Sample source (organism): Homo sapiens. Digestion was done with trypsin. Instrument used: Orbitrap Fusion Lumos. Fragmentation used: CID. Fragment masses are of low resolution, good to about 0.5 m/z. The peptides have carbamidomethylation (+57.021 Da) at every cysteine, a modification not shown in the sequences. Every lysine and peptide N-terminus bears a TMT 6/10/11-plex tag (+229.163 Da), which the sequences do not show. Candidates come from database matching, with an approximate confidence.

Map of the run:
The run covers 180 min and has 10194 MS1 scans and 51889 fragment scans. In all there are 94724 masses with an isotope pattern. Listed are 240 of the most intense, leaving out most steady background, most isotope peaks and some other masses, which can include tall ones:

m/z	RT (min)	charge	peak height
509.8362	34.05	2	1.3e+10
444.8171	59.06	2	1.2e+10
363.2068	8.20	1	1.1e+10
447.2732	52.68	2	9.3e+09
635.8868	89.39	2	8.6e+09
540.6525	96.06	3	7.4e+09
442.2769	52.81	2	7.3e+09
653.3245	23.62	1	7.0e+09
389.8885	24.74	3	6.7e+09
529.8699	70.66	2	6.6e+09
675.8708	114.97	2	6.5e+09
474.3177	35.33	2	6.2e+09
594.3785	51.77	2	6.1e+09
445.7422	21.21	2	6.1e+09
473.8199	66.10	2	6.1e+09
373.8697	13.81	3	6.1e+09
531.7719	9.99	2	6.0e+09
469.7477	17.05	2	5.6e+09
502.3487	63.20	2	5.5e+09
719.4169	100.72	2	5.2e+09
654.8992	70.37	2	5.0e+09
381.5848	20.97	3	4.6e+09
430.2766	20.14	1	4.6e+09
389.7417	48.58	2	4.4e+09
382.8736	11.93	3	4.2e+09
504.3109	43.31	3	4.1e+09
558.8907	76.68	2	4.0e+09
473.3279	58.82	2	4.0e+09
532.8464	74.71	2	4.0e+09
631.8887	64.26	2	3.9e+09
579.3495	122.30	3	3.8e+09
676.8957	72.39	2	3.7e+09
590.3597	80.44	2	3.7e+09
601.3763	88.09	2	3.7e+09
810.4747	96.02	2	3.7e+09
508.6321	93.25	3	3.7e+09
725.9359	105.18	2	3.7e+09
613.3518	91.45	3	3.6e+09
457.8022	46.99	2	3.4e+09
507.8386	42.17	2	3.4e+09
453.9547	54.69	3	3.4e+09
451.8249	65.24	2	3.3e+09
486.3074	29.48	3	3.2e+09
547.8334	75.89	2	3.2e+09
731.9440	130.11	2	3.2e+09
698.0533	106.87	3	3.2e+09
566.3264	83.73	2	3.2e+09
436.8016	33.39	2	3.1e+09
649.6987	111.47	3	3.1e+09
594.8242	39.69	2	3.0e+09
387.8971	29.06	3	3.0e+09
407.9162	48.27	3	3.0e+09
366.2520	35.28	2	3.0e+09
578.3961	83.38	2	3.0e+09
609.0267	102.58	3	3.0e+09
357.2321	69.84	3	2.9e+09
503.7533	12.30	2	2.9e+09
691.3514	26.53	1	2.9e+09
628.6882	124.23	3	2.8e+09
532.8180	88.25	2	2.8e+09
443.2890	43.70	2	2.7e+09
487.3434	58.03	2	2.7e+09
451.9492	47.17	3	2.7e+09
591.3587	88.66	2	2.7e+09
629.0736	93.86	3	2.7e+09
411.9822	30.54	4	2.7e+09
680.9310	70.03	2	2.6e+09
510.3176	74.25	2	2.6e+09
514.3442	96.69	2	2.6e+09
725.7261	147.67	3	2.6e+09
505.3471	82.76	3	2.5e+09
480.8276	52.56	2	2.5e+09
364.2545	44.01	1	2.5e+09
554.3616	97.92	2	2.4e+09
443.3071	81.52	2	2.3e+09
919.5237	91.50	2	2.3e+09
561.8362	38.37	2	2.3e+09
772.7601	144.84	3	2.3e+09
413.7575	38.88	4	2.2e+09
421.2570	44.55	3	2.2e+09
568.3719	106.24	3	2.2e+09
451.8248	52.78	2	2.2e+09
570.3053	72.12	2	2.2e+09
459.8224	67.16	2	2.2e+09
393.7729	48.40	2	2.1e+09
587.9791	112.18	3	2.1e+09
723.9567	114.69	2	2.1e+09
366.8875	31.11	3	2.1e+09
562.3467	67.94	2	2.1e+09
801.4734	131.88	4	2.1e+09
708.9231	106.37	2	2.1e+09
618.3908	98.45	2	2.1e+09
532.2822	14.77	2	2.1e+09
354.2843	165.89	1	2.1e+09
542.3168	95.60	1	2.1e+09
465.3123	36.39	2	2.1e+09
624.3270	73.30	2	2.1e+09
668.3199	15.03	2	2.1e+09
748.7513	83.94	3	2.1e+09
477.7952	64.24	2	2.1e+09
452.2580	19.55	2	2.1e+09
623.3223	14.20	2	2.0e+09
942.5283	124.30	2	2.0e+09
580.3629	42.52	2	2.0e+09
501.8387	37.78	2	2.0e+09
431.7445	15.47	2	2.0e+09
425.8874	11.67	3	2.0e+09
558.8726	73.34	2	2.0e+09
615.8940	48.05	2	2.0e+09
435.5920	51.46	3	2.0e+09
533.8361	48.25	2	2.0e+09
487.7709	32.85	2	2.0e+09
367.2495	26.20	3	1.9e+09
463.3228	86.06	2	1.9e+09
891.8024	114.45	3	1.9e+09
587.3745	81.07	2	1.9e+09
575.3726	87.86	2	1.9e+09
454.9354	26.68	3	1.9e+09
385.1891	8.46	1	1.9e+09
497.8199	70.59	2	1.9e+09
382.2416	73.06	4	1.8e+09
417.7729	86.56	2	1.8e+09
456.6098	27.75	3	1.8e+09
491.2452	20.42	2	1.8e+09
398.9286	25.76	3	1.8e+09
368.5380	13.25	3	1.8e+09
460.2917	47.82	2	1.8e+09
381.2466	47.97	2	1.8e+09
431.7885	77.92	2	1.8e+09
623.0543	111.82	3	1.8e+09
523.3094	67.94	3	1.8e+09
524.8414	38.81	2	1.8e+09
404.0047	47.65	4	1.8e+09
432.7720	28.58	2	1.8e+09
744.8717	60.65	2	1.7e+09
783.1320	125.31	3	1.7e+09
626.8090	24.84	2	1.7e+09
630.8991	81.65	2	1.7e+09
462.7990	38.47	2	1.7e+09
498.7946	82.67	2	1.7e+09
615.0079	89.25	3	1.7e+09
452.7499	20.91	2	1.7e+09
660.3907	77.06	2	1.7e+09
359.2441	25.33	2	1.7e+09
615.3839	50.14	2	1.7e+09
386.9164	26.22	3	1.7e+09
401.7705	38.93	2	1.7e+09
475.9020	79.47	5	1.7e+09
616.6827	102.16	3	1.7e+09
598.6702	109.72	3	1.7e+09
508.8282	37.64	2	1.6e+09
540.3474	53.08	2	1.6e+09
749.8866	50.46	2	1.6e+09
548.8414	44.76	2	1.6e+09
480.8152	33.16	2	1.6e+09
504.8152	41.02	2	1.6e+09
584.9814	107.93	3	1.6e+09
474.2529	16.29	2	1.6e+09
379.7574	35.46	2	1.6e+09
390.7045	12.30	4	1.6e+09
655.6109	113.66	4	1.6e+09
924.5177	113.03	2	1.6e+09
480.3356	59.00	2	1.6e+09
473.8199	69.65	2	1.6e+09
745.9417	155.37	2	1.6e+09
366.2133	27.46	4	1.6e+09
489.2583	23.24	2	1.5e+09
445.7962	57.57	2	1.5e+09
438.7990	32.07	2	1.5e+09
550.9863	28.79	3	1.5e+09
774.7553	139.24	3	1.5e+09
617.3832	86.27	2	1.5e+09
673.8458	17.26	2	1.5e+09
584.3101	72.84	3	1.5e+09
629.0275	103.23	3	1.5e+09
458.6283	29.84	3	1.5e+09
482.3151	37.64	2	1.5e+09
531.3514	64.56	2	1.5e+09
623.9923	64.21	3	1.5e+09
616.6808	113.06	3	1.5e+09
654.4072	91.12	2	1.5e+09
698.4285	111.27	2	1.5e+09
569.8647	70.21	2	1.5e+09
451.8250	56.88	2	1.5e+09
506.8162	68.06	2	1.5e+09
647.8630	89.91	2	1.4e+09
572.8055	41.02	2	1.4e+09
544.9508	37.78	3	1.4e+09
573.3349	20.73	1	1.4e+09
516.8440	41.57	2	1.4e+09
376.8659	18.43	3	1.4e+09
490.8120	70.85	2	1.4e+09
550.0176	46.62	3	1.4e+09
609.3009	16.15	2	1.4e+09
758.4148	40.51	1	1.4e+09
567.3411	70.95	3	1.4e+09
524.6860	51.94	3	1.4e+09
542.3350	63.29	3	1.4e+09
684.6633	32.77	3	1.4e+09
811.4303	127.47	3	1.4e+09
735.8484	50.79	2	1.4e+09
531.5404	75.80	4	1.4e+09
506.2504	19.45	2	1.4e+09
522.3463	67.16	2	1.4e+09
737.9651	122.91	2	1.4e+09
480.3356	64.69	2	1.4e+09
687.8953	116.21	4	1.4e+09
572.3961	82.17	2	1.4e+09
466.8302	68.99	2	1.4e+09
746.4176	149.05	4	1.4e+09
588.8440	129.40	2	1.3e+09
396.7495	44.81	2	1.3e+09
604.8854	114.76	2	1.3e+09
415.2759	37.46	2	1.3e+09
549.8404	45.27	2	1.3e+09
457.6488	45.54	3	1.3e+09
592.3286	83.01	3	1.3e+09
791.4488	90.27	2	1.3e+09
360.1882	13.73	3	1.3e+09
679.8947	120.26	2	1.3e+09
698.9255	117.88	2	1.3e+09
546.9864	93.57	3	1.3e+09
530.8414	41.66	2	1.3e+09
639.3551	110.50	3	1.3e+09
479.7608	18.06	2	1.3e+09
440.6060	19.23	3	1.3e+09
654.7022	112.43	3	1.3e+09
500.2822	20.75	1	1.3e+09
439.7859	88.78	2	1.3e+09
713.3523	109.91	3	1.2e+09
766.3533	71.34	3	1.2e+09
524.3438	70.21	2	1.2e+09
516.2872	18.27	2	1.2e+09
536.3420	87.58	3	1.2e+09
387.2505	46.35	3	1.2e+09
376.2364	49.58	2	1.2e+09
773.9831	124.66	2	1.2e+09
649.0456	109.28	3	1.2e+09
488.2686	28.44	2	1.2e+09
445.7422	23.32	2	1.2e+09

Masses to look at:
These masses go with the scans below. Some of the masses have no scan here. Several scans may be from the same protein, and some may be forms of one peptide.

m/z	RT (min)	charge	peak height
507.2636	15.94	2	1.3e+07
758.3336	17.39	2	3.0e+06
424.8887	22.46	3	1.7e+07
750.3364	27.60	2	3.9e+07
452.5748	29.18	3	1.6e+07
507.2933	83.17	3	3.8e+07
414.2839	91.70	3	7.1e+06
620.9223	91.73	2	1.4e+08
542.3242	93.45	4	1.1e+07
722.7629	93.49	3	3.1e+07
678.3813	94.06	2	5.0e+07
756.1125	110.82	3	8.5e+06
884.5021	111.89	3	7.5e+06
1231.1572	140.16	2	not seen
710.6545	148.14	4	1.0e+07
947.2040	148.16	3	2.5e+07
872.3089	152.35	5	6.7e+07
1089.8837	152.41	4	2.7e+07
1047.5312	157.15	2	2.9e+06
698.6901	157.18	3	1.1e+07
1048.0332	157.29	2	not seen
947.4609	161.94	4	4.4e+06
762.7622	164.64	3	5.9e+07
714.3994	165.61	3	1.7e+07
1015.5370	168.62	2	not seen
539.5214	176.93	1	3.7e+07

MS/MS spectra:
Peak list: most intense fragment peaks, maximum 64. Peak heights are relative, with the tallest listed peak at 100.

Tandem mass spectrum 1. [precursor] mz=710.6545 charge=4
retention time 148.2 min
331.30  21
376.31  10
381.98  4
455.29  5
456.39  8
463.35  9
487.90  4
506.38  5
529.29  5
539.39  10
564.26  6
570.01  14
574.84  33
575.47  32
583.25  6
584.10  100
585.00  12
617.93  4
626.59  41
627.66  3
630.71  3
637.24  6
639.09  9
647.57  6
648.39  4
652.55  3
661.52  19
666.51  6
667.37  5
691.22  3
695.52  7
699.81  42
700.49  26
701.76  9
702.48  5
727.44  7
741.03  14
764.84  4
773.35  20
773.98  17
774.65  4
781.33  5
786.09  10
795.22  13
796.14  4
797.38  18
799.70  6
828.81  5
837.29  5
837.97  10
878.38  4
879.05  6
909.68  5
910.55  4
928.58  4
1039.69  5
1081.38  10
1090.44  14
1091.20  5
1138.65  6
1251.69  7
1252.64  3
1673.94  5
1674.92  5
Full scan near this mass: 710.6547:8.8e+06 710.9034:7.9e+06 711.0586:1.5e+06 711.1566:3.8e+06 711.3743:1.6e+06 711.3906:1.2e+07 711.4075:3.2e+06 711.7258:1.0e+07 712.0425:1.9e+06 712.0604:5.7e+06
Proposed peptides:
- LLPIDGANDLFFQPPPLTPTSK	99%
Annotation:
331.30: y4++
376.31: y1+
381.98: y5++
456.39: b2+
463.35: y2+
564.26: y3+
570.01: b9++
584.10: y9++
626.59: b10++
661.52: y4+
666.51: b4+
699.81: b11++
773.35: b12++
786.09: y12-H2O++
795.22: y12++
909.68: b7+
910.55: b7+ isotope
1039.69: b17++
1081.38: b18-H2O++
1090.44: b18++
1251.69: b10+
1252.64: b10+ isotope
1673.94: b13+
1674.92: b13+ isotope

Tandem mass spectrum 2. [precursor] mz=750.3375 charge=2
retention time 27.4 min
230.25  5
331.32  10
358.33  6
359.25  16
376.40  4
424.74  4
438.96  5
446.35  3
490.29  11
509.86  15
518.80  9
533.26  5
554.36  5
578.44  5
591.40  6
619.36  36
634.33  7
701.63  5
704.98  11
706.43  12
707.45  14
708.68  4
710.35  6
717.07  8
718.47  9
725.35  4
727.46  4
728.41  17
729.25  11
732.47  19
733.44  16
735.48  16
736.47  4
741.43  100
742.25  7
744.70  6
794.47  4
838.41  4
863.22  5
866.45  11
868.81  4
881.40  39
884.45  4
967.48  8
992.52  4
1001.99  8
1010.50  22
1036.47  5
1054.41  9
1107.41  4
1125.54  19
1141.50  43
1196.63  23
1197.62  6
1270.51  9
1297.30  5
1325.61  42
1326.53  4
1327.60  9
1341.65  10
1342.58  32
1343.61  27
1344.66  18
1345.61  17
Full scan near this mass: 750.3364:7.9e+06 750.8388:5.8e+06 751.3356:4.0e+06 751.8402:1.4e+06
Proposed peptides:
- EMESCTSAAER	99%
Annotation:
331.32: a1+
358.33: y3-NH3+
359.25: b1+
446.35: y4+
490.29: b2+
533.26: y5+
591.40: a3+
619.36: b3+
634.33: y6+
706.43: b4+
741.43: precursor-H2O++
794.47: y7+
838.41: a5+
866.45: b5+
881.40: y8+
967.48: b6+
992.52: y9-H2O+
1010.50: y9+
1036.47: b7-H2O+
1054.41: b7+
1125.54: b8+
1141.50: y10+
1196.63: b9+
1197.62: b9+ isotope
1325.61: b10+
1326.53: b10+ isotope

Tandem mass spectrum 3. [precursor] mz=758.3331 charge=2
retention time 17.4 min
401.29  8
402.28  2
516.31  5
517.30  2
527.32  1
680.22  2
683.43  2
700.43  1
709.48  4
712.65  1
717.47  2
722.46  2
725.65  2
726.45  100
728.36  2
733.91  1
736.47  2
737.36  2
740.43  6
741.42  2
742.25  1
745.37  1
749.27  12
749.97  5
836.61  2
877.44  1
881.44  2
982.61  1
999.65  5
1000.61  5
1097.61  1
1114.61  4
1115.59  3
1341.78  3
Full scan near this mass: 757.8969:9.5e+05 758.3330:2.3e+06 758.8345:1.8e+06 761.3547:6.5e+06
Relative to scan 2, this peptide measures about 15.99 Da heavier. Shared peaks include scan 2's y8+. Moved by the same mass: scan 2's b4+ to 722.46, b10+ to 1341.78.
Proposed peptides:
- EM[Oxidation]ESCTSAAER	90%
Annotation:
516.31: y5-NH3+
517.30: y5-NH3+ isotope
722.46: b4+
749.27: precursor-H2O++
881.44: y8+
1341.78: b10+

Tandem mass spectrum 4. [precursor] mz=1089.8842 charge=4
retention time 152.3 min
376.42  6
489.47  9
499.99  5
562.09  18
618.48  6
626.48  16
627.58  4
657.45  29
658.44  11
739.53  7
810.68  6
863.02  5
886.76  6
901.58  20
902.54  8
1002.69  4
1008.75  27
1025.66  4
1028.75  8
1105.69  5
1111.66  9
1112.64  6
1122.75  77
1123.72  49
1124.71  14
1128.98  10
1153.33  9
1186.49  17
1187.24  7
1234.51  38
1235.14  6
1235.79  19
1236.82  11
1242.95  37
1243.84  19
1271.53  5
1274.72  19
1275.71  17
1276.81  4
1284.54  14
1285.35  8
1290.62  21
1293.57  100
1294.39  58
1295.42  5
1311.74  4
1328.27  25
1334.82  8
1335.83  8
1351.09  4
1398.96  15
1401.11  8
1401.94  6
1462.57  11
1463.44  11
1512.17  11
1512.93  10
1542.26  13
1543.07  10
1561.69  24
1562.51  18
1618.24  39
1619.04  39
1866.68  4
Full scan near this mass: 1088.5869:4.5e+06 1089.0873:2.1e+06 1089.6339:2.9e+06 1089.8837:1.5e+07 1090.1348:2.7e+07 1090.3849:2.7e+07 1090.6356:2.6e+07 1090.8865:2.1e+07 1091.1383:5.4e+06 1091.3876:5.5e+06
Proposed peptides:
- LAQDPFPLYPGEVLEKDITPLQVVLPNTALHLK	99%
Annotation:
376.42: y1+
489.47: y2+
499.99: b7++
562.09: y8++
618.48: y9++
626.48: y3+
627.58: y3+ isotope
657.45: b4+
658.44: b4+ isotope
739.53: y4+
810.68: y5+
886.76: y14++
901.58: b6+
902.54: b6+ isotope
1008.75: y7-NH3+
1025.66: y7+
1105.69: y8-NH3+
1111.66: b8+
1112.64: b8+ isotope
1122.75: y8+
1123.72: y8+ isotope
1128.98: b16++
1186.49: b17++
1234.51: y29+++ or b18-NH3++
1235.79: y9+
1236.82: y9+ isotope
1242.95: b18++
1274.72: b9+
1275.71: b9+ isotope
1293.57: b19++
1334.82: y10+
1335.83: y10+ isotope
1351.09: y20++
1462.57: b22++
1512.17: b23++
1542.26: y24++
1561.69: b24++
1618.24: b25++

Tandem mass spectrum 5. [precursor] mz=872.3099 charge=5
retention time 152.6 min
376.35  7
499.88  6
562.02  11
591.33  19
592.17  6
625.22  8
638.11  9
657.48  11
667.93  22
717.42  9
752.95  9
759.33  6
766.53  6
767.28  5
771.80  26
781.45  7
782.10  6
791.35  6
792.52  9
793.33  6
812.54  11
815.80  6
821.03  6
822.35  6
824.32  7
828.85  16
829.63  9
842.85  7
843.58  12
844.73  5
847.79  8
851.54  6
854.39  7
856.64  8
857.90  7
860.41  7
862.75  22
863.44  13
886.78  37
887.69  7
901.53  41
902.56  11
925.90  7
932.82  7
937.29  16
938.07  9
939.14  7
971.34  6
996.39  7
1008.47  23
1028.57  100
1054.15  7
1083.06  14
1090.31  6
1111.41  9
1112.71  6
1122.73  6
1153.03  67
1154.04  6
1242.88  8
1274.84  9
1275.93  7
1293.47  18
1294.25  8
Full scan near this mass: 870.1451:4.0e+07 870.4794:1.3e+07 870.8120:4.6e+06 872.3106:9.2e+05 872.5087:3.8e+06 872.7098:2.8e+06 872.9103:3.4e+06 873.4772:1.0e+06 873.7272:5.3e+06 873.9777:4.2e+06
Proposed peptides:
- LAQDPFPLYPGEVLEKDITPLQVVLPNTALHLK isolated at M+1	90%
Annotation:
376.35: y1+
562.02: y8++
638.11: b9++
657.48: b4+
667.93: y10++
717.42: y11++
792.52: y5-H2O+
793.33: y5-H2O+ isotope
863.44: y19+++
886.78: y14++
901.53: b6+
902.56: b6+ isotope
937.29: y15++
1028.57: y24+++
1083.06: y25+++
1122.73: y8+
1153.03: y27+++
1242.88: b18++
1274.84: b9+
1275.93: b9+ isotope
1293.47: b19++

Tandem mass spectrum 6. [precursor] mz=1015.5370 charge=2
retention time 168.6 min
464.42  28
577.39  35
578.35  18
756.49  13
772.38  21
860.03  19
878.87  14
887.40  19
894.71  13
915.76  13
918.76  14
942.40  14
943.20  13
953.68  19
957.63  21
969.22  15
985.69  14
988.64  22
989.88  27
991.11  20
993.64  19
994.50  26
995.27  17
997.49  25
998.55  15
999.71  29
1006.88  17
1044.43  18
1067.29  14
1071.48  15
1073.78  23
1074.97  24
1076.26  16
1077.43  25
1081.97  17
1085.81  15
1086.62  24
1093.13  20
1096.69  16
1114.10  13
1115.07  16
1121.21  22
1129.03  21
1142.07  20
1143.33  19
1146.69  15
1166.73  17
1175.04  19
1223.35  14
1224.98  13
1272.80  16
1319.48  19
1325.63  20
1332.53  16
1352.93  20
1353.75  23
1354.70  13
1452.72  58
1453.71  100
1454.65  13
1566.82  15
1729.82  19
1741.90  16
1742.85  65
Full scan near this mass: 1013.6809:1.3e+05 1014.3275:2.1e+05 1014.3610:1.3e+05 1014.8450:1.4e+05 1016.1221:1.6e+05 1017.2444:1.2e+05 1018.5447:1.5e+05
Proposed peptides: none found

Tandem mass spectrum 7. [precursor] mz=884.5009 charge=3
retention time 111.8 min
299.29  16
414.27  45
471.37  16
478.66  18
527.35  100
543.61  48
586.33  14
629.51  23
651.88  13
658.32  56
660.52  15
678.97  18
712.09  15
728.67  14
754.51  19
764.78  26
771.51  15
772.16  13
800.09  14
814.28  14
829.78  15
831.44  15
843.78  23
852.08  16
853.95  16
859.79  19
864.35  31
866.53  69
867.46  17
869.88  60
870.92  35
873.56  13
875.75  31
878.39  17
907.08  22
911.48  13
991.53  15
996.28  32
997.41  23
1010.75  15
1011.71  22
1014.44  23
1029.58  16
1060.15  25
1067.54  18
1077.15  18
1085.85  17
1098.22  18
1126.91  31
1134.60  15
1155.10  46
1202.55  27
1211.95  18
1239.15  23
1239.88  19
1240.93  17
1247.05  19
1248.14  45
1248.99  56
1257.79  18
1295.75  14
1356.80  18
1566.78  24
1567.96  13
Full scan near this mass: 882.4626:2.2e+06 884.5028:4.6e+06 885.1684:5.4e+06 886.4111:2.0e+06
Proposed peptides:
- IGGPATQGPGMVVGDELKTPIR	99%
Annotation:
543.61: y7++
629.51: y9++
678.97: y10++
728.67: y11++
843.78: y5+
911.48: b8+
991.53: b9-NH3+
1014.44: y17++
1085.85: y7+
1098.22: y19++
1126.91: y20++
1134.60: b19++
1155.10: y21++
1239.15: b21++
1257.79: y9+
1295.75: b12+
1356.80: y10+
1566.78: b15+
1567.96: b15+ isotope

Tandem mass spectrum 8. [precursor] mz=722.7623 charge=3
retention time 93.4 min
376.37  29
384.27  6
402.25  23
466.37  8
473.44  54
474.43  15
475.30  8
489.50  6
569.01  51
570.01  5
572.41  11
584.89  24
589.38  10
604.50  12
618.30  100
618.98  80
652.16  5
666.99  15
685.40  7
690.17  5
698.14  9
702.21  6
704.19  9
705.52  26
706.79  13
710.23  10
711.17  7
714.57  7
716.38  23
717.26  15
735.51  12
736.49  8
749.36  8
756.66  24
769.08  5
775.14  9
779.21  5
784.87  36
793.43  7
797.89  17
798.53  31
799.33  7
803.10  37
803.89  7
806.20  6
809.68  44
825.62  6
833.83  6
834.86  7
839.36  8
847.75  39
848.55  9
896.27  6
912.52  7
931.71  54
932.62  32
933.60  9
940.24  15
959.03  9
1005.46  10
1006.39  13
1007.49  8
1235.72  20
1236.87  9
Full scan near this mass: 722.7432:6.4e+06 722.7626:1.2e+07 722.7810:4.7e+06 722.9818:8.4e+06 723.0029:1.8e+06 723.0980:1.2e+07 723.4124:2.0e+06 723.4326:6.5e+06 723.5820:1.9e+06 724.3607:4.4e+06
Proposed peptides:
- KYQEEVPVYVPK	99%
Annotation:
376.37: y1+
466.37: y6++
473.44: y2+
474.43: y2+ isotope
569.01: b5++
572.41: y3+
618.30: b6++
666.99: b7++
716.38: b8++
735.51: y4+
797.89: b9++
847.75: b10++
896.27: b11++
931.71: y6+
932.62: y6+ isotope
1235.72: b6+
1236.87: b6+ isotope

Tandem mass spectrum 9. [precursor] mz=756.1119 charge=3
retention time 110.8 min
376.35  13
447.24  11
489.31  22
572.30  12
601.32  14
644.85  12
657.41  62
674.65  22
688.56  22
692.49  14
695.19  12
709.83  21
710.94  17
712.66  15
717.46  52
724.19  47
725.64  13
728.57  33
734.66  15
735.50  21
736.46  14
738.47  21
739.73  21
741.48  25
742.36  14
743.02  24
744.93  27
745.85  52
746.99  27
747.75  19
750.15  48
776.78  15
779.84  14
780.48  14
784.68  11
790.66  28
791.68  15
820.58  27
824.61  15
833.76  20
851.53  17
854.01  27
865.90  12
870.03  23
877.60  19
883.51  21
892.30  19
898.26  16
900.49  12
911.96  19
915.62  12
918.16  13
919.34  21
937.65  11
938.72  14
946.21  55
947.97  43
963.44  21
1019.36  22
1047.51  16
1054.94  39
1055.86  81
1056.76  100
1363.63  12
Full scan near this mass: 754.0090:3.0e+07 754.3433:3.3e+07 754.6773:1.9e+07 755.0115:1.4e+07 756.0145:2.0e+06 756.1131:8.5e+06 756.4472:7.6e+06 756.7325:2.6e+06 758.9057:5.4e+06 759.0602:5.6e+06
Proposed peptides:
- LEEYLTQQEIGKK	98%
Annotation:
376.35: y1+
601.32: b3+
644.85: y7++
750.15: precursor-H2O+++
790.66: y3+
791.68: y3+ isotope
833.76: y10++
877.60: b5+
898.26: y11++
946.21: b12++
1363.63: b9+

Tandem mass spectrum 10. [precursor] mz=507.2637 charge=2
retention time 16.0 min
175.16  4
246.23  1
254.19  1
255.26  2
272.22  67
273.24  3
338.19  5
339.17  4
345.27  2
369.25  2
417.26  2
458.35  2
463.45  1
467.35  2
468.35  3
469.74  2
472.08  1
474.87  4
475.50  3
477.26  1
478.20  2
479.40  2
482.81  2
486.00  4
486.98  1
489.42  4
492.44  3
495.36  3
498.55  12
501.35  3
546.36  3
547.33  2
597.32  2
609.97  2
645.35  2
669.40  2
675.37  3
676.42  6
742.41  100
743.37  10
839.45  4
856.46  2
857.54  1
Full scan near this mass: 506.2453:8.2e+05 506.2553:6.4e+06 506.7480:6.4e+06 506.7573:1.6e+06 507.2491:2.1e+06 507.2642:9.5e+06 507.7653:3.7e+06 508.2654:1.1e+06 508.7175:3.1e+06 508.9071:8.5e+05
Proposed peptides:
- DNGEPPR	90%
Annotation:
175.16: y1+
255.26: y2-NH3+
272.22: y2+
345.27: b1+
369.25: y3+
498.55: precursor-H2O++
645.35: b4+
742.41: b5+
743.37: b5+ isotope
839.45: b6+

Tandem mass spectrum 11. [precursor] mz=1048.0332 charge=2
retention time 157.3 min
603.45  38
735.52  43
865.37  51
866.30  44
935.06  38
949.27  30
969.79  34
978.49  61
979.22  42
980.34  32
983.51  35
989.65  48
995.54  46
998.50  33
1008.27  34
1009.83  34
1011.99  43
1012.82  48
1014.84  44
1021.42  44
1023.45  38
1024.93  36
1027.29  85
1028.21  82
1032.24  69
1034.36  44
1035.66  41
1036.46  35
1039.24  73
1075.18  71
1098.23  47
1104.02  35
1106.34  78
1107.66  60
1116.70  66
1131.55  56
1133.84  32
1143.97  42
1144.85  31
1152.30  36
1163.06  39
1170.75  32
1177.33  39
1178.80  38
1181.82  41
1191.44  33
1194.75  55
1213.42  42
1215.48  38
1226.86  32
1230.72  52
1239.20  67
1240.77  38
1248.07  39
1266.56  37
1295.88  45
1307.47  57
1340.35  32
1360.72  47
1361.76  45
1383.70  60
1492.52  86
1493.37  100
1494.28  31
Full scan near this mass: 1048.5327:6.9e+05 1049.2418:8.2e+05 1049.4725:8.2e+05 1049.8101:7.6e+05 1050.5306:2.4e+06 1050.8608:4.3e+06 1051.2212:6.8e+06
Proposed peptides:
- ELMMMLQASLQEIGDR isolated at M+1	35%
- other	65%
Annotation:
603.45: b3+
865.37: b5+
978.49: b6+
1360.72: y12+
1361.76: y12+ isotope

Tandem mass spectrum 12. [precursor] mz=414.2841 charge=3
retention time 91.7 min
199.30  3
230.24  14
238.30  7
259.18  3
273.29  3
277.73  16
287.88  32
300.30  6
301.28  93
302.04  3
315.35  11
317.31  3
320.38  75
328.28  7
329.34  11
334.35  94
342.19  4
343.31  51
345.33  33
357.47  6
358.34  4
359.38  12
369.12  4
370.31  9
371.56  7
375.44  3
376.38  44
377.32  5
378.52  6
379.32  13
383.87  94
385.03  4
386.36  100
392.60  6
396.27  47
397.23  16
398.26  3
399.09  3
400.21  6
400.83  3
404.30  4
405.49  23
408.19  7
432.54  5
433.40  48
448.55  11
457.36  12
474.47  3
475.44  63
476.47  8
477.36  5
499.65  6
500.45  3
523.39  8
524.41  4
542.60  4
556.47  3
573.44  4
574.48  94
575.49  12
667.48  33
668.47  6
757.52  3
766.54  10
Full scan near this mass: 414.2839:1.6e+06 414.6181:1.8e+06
Proposed peptides:
- LNPIVVK	99%
Annotation:
277.73: b3++
287.88: y3++
315.35: a1+
334.35: b4++
343.31: b1+
359.38: y1-NH3+
376.38: y1+
377.32: y1+ isotope
383.87: b5++
433.40: b6++
457.36: b2+
475.44: y2+
476.47: y2+ isotope
556.47: y3-H2O+
574.48: y3+
575.49: y3+ isotope
667.48: b4+
668.47: b4+ isotope
766.54: b5+

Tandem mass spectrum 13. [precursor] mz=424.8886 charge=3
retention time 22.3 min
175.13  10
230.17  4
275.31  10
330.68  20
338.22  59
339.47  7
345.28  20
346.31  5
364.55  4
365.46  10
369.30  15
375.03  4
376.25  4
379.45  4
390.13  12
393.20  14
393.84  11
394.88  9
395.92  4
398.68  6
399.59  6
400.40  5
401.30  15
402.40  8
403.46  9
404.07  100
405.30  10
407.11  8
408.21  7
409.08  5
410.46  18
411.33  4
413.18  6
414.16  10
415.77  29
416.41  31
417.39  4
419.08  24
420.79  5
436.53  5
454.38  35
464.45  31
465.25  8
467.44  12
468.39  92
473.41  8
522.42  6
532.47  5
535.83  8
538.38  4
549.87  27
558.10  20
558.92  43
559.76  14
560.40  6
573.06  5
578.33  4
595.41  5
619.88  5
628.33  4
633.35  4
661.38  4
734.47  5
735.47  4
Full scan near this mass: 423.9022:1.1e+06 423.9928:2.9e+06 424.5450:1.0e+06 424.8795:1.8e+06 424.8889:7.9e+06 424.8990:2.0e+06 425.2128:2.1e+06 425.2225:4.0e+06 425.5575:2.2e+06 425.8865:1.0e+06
Proposed peptides:
- YREQEYR	98%
Annotation:
175.13: y1+
275.31: b2++
338.22: y2+
393.20: b1+
404.07: b4++
419.08: precursor-H2O+++
467.44: y3+
468.39: b5++
549.87: b6++
595.41: y4+

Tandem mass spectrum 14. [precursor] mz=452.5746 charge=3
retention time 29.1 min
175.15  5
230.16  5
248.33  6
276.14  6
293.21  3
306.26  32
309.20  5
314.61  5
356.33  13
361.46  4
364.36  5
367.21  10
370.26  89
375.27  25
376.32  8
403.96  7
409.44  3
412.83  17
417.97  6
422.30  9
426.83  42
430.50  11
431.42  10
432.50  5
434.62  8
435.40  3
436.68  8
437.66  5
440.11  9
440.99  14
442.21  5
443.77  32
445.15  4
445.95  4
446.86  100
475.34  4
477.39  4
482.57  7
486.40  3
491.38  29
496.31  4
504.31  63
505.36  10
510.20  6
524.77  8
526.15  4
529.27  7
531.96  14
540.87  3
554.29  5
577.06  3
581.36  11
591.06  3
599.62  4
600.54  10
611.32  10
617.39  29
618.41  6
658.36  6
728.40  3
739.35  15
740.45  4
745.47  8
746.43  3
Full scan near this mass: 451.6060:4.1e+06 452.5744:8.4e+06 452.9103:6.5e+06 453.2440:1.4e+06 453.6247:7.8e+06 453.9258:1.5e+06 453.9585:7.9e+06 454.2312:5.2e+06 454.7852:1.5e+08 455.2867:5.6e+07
Proposed peptides:
- HEDQLEVTR	99%
Annotation:
175.15: y1+
276.14: y2+
306.26: b3++
309.20: y5++
367.21: b1+
370.26: b4++
375.27: y3+
376.32: y3+ isotope
426.83: b5++
446.86: precursor-H2O+++
491.38: b6++
496.31: b2+
504.31: y4+
505.36: y4+ isotope
531.96: b7-H2O++
540.87: b7++
611.32: b3+
617.39: y5+
618.41: y5+ isotope
739.35: b4+
740.45: b4+ isotope
745.47: y6+
746.43: y6+ isotope

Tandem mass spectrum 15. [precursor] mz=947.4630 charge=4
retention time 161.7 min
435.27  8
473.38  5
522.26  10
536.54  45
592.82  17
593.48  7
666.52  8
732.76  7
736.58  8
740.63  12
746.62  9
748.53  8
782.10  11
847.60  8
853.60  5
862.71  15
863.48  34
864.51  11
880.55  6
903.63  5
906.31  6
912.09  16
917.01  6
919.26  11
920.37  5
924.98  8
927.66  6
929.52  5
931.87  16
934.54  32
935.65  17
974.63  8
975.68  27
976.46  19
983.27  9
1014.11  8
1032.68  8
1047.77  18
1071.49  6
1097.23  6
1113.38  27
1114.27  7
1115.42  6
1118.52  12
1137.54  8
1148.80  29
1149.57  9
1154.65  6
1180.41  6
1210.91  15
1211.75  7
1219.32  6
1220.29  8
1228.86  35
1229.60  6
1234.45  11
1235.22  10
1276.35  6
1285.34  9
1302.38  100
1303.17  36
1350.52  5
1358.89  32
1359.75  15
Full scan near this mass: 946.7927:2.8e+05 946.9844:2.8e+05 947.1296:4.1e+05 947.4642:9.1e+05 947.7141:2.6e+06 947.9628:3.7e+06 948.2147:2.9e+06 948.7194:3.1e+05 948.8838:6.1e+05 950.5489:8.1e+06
Proposed peptides:
- FQQDDAHIFCAMEQIEDEIKGCLDFLR	99%
Annotation:
435.27: y3+
536.54: b7++
592.82: b8++
666.52: b9++
740.63: y10++
746.62: b10++
748.53: b4+
782.10: b11++
847.60: b12++
863.48: b5+
864.51: b5+ isotope
880.55: y7+
912.09: b13++
919.26: y13++
934.54: b6+
935.65: b6+ isotope
975.68: y22+++ or b14++
983.27: y14++
1032.68: b15++
1047.77: y15++
1071.49: b7+
1097.23: b16++
1113.38: y16++
1118.52: b24+++
1137.54: y26+++
1148.80: y17++
1154.65: b17++
1219.32: b18++
1228.86: y18++
1302.38: y19++
1358.89: y20++

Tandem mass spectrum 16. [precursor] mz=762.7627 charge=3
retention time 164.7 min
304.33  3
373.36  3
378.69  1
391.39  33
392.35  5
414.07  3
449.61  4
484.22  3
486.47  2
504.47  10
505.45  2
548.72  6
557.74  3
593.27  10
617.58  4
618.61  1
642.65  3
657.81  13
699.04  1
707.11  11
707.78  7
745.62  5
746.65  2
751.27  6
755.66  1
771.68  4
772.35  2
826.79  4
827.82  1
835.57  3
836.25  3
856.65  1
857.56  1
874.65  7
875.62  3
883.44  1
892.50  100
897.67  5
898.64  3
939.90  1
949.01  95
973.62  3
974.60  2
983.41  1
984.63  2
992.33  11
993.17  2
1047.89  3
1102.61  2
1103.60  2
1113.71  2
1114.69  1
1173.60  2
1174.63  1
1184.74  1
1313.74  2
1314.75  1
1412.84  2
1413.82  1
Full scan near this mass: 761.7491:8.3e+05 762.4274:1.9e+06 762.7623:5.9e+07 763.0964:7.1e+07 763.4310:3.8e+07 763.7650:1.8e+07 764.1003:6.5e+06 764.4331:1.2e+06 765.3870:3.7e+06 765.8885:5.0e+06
Proposed peptides:
- IVSLLAASEAEVEQLLSER	99%
Annotation:
304.33: y2+
391.39: y3+
392.35: y3+ isotope
504.47: y4+
505.45: y4+ isotope
548.72: b9-H2O++
557.74: b9++
593.27: b10++
617.58: y5+
618.61: y5+ isotope
642.65: b4+
657.81: b11++
707.11: b12++
745.62: y6+
746.65: y6+ isotope
755.66: b5+
771.68: b13++
826.79: b6+
827.82: b6+ isotope
835.57: b14++
874.65: y7+
875.62: y7+ isotope
892.50: b15++
897.67: b7+
898.64: b7+ isotope
949.01: b16++
973.62: y8+
974.60: y8+ isotope
992.33: b17++
1047.89: b18-H2O++
1102.61: y9+
1103.60: y9+ isotope

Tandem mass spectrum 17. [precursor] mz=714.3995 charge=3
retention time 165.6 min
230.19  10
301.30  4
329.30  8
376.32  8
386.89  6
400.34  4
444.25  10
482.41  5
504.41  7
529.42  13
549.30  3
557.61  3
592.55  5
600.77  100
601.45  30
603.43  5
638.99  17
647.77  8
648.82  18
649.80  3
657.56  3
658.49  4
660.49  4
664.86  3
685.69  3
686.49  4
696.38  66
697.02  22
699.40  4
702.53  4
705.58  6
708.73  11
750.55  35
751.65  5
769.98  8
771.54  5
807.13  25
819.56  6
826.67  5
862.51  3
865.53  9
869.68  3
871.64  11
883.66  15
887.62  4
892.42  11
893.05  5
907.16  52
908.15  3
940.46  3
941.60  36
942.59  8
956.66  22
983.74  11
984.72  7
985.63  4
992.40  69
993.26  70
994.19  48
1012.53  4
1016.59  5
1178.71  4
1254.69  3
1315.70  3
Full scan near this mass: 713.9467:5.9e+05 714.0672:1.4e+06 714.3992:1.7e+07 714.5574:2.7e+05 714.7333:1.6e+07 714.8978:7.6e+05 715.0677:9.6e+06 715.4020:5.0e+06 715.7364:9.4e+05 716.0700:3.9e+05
Proposed peptides:
- LFPYDPYERARQK	90%
Annotation:
376.32: y1+
444.25: y5++
504.41: y2+
600.77: y12+++
638.99: y8++
660.49: y3+
696.38: y9++
708.73: precursor-H2O+++
750.55: b4+
751.65: b4+ isotope
819.56: b11++
826.67: y11++
865.53: b5+
869.68: y5-H2O+
883.66: b12++
887.62: y5+
1016.59: y6+
1254.69: b8+

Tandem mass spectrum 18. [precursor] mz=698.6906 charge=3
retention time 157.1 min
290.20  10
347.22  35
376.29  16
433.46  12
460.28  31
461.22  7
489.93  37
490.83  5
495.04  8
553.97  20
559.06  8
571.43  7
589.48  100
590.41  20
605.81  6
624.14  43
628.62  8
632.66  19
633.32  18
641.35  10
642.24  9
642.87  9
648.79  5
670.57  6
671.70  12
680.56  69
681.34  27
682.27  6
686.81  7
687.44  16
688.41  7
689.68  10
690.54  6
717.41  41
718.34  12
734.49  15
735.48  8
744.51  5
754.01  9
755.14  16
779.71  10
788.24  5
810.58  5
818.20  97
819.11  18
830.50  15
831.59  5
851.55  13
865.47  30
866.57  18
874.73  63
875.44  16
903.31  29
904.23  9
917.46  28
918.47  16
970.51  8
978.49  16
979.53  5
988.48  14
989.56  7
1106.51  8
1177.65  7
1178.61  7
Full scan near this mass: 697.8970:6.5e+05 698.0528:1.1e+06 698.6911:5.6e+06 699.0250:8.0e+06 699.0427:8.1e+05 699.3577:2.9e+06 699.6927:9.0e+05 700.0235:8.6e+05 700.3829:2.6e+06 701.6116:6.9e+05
Proposed peptides:
- ELMMMLQASLQEIGDR	99%
Annotation:
290.20: y2+
347.22: y3+
460.28: y4+
461.22: y4+ isotope
489.93: b6++
495.04: y9++
553.97: b7++
559.06: y10++
589.48: b8++ or y5+
624.14: b9-H2O++
633.32: b9++
680.56: b10-H2O++ or y12++
689.68: b10++
717.41: y6+
718.34: y6+ isotope
734.49: b4+
735.48: b4+ isotope
744.51: b11-H2O++
818.20: b12++
830.50: y7+
831.59: y7+ isotope
865.47: b5+
866.57: b5+ isotope
874.73: b13++
903.31: b14++
917.46: y8+
918.47: y8+ isotope
970.51: y9-H2O+
978.49: b6+
979.53: b6+ isotope
988.48: y9+
989.56: y9+ isotope
1106.51: b7+
1177.65: b8+
1178.61: b8+ isotope

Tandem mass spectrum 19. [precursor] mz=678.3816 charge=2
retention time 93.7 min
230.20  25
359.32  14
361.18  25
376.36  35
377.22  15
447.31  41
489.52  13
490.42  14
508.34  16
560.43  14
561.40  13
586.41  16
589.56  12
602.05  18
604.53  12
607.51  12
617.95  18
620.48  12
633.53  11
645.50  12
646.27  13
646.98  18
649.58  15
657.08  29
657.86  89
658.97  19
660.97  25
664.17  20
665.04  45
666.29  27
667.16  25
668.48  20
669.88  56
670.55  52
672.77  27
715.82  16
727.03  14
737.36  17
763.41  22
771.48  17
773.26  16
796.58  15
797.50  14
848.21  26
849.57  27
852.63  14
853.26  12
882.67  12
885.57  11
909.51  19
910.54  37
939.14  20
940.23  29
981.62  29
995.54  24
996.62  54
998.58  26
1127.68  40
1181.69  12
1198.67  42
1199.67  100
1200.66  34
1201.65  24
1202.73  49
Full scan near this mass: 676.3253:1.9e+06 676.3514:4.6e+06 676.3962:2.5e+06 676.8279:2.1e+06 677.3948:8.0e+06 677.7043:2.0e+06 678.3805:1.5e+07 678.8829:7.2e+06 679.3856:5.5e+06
Proposed peptides:
- MFCQLAK	95%
Annotation:
359.32: y1-NH3+
361.18: b1+
376.36: y1+
447.31: y2+
508.34: b2+
560.43: y3+
668.48: b3+
909.51: b5+
995.54: y6+

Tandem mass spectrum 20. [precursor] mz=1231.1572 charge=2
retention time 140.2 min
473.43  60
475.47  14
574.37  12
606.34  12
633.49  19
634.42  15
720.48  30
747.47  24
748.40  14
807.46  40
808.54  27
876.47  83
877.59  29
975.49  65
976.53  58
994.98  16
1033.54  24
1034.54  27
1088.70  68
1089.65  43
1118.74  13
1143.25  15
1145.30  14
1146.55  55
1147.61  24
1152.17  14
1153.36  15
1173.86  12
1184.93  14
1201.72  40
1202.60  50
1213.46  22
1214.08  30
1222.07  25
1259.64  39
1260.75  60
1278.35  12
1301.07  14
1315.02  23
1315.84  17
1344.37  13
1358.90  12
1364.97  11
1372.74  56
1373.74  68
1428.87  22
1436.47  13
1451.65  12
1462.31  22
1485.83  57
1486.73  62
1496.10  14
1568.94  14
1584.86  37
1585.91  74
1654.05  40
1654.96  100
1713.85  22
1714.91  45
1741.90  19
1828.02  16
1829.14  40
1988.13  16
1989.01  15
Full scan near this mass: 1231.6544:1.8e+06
Proposed peptides:
- GMGMNSPELLLLVENCPK isolated at M+1	85%
- GMGMNSPELLLLVEN[Deamidated]CPK	10%
Either deamidation, or the instrument picked a heavier isotope.
Annotation (top candidate):
473.43: y2+
475.47: b3+
606.34: b4+
633.49: y3+
720.48: b5+
747.47: y4+
748.40: y4+ isotope
807.46: b6+
876.47: y5+
877.59: y5+ isotope
975.49: y6+
1033.54: b8+
1088.70: y7+
1089.65: y7+ isotope
1146.55: b9+
1147.61: b9+ isotope
1201.72: y8+
1259.64: b10+
1372.74: b11+
1485.83: b12+
1486.73: b12+ isotope
1584.86: b13+
1654.05: y12+
1713.85: b14+
1828.02: b15+
1988.13: b16+
1989.01: b16+ isotope

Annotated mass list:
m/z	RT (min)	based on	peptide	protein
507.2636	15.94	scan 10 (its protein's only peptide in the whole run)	DNGEPPR	PCDHB15 (or a close relative) (rests on one peptide)
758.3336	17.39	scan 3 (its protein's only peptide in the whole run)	EM[Oxidation]ESCTSAAER	PRODH (rests on one peptide)
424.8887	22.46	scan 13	YREQEYR	PPIG
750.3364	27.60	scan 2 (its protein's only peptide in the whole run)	EMESCTSAAER	PRODH (rests on one peptide)
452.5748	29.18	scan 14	HEDQLEVTR	ANKLE2
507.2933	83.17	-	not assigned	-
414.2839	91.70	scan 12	LNPIVVK	SYMPK
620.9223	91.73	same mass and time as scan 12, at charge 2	LNPIVVK	SYMPK
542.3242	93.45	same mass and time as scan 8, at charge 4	KYQEEVPVYVPK	ZW10
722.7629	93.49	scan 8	KYQEEVPVYVPK	ZW10
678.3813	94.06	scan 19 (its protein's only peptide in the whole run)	MFCQLAK	TP53 (rests on one peptide)
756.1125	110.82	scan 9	LEEYLTQQEIGKK	ANKLE2
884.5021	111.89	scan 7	IGGPATQGPGMVVGDELKTPIR	SEC23A
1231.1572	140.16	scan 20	GMGMNSPELLLLVENCPK isolated at M+1	SYMPK
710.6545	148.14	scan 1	LLPIDGANDLFFQPPPLTPTSK	OGA
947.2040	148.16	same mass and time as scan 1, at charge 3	LLPIDGANDLFFQPPPLTPTSK	OGA
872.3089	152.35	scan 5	LAQDPFPLYPGEVLEKDITPLQVVLPNTALHLK isolated at M+1	MVP
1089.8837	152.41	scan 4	LAQDPFPLYPGEVLEKDITPLQVVLPNTALHLK	MVP
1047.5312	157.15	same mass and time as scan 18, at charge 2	ELMMMLQASLQEIGDR	ZW10
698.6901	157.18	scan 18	ELMMMLQASLQEIGDR	ZW10
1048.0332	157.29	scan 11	ELMMMLQASLQEIGDR isolated at M+1 (only a guess)	ZW10, if the peptide is right
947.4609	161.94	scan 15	FQQDDAHIFCAMEQIEDEIKGCLDFLR	TARS1
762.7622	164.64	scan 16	IVSLLAASEAEVEQLLSER	LGMN
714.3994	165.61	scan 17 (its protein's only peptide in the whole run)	LFPYDPYERARQK	GSTO2 (rests on one peptide)
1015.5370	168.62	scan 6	not assigned	-
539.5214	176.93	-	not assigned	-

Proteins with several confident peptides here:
- Scans 8 and 18: 2 peptides of Centromere/kinetochore protein zw10 homolog (ZW10, O43264). These scans cover residues 708-719 and 725-740 of its 779 residues. Scan 11 may belong here too.
- Scans 9 and 14: 2 peptides of Ankyrin repeat and LEM domain-containing protein 2 (ANKLE2, Q86XL3). These scans cover residues 599-611 and 810-818 of its 938 residues.
- Scans 12 and 20: 2 peptides of Symplekin (SYMPK, Q92797). These scans cover residues 833-850 and 913-919 of its 1274 residues.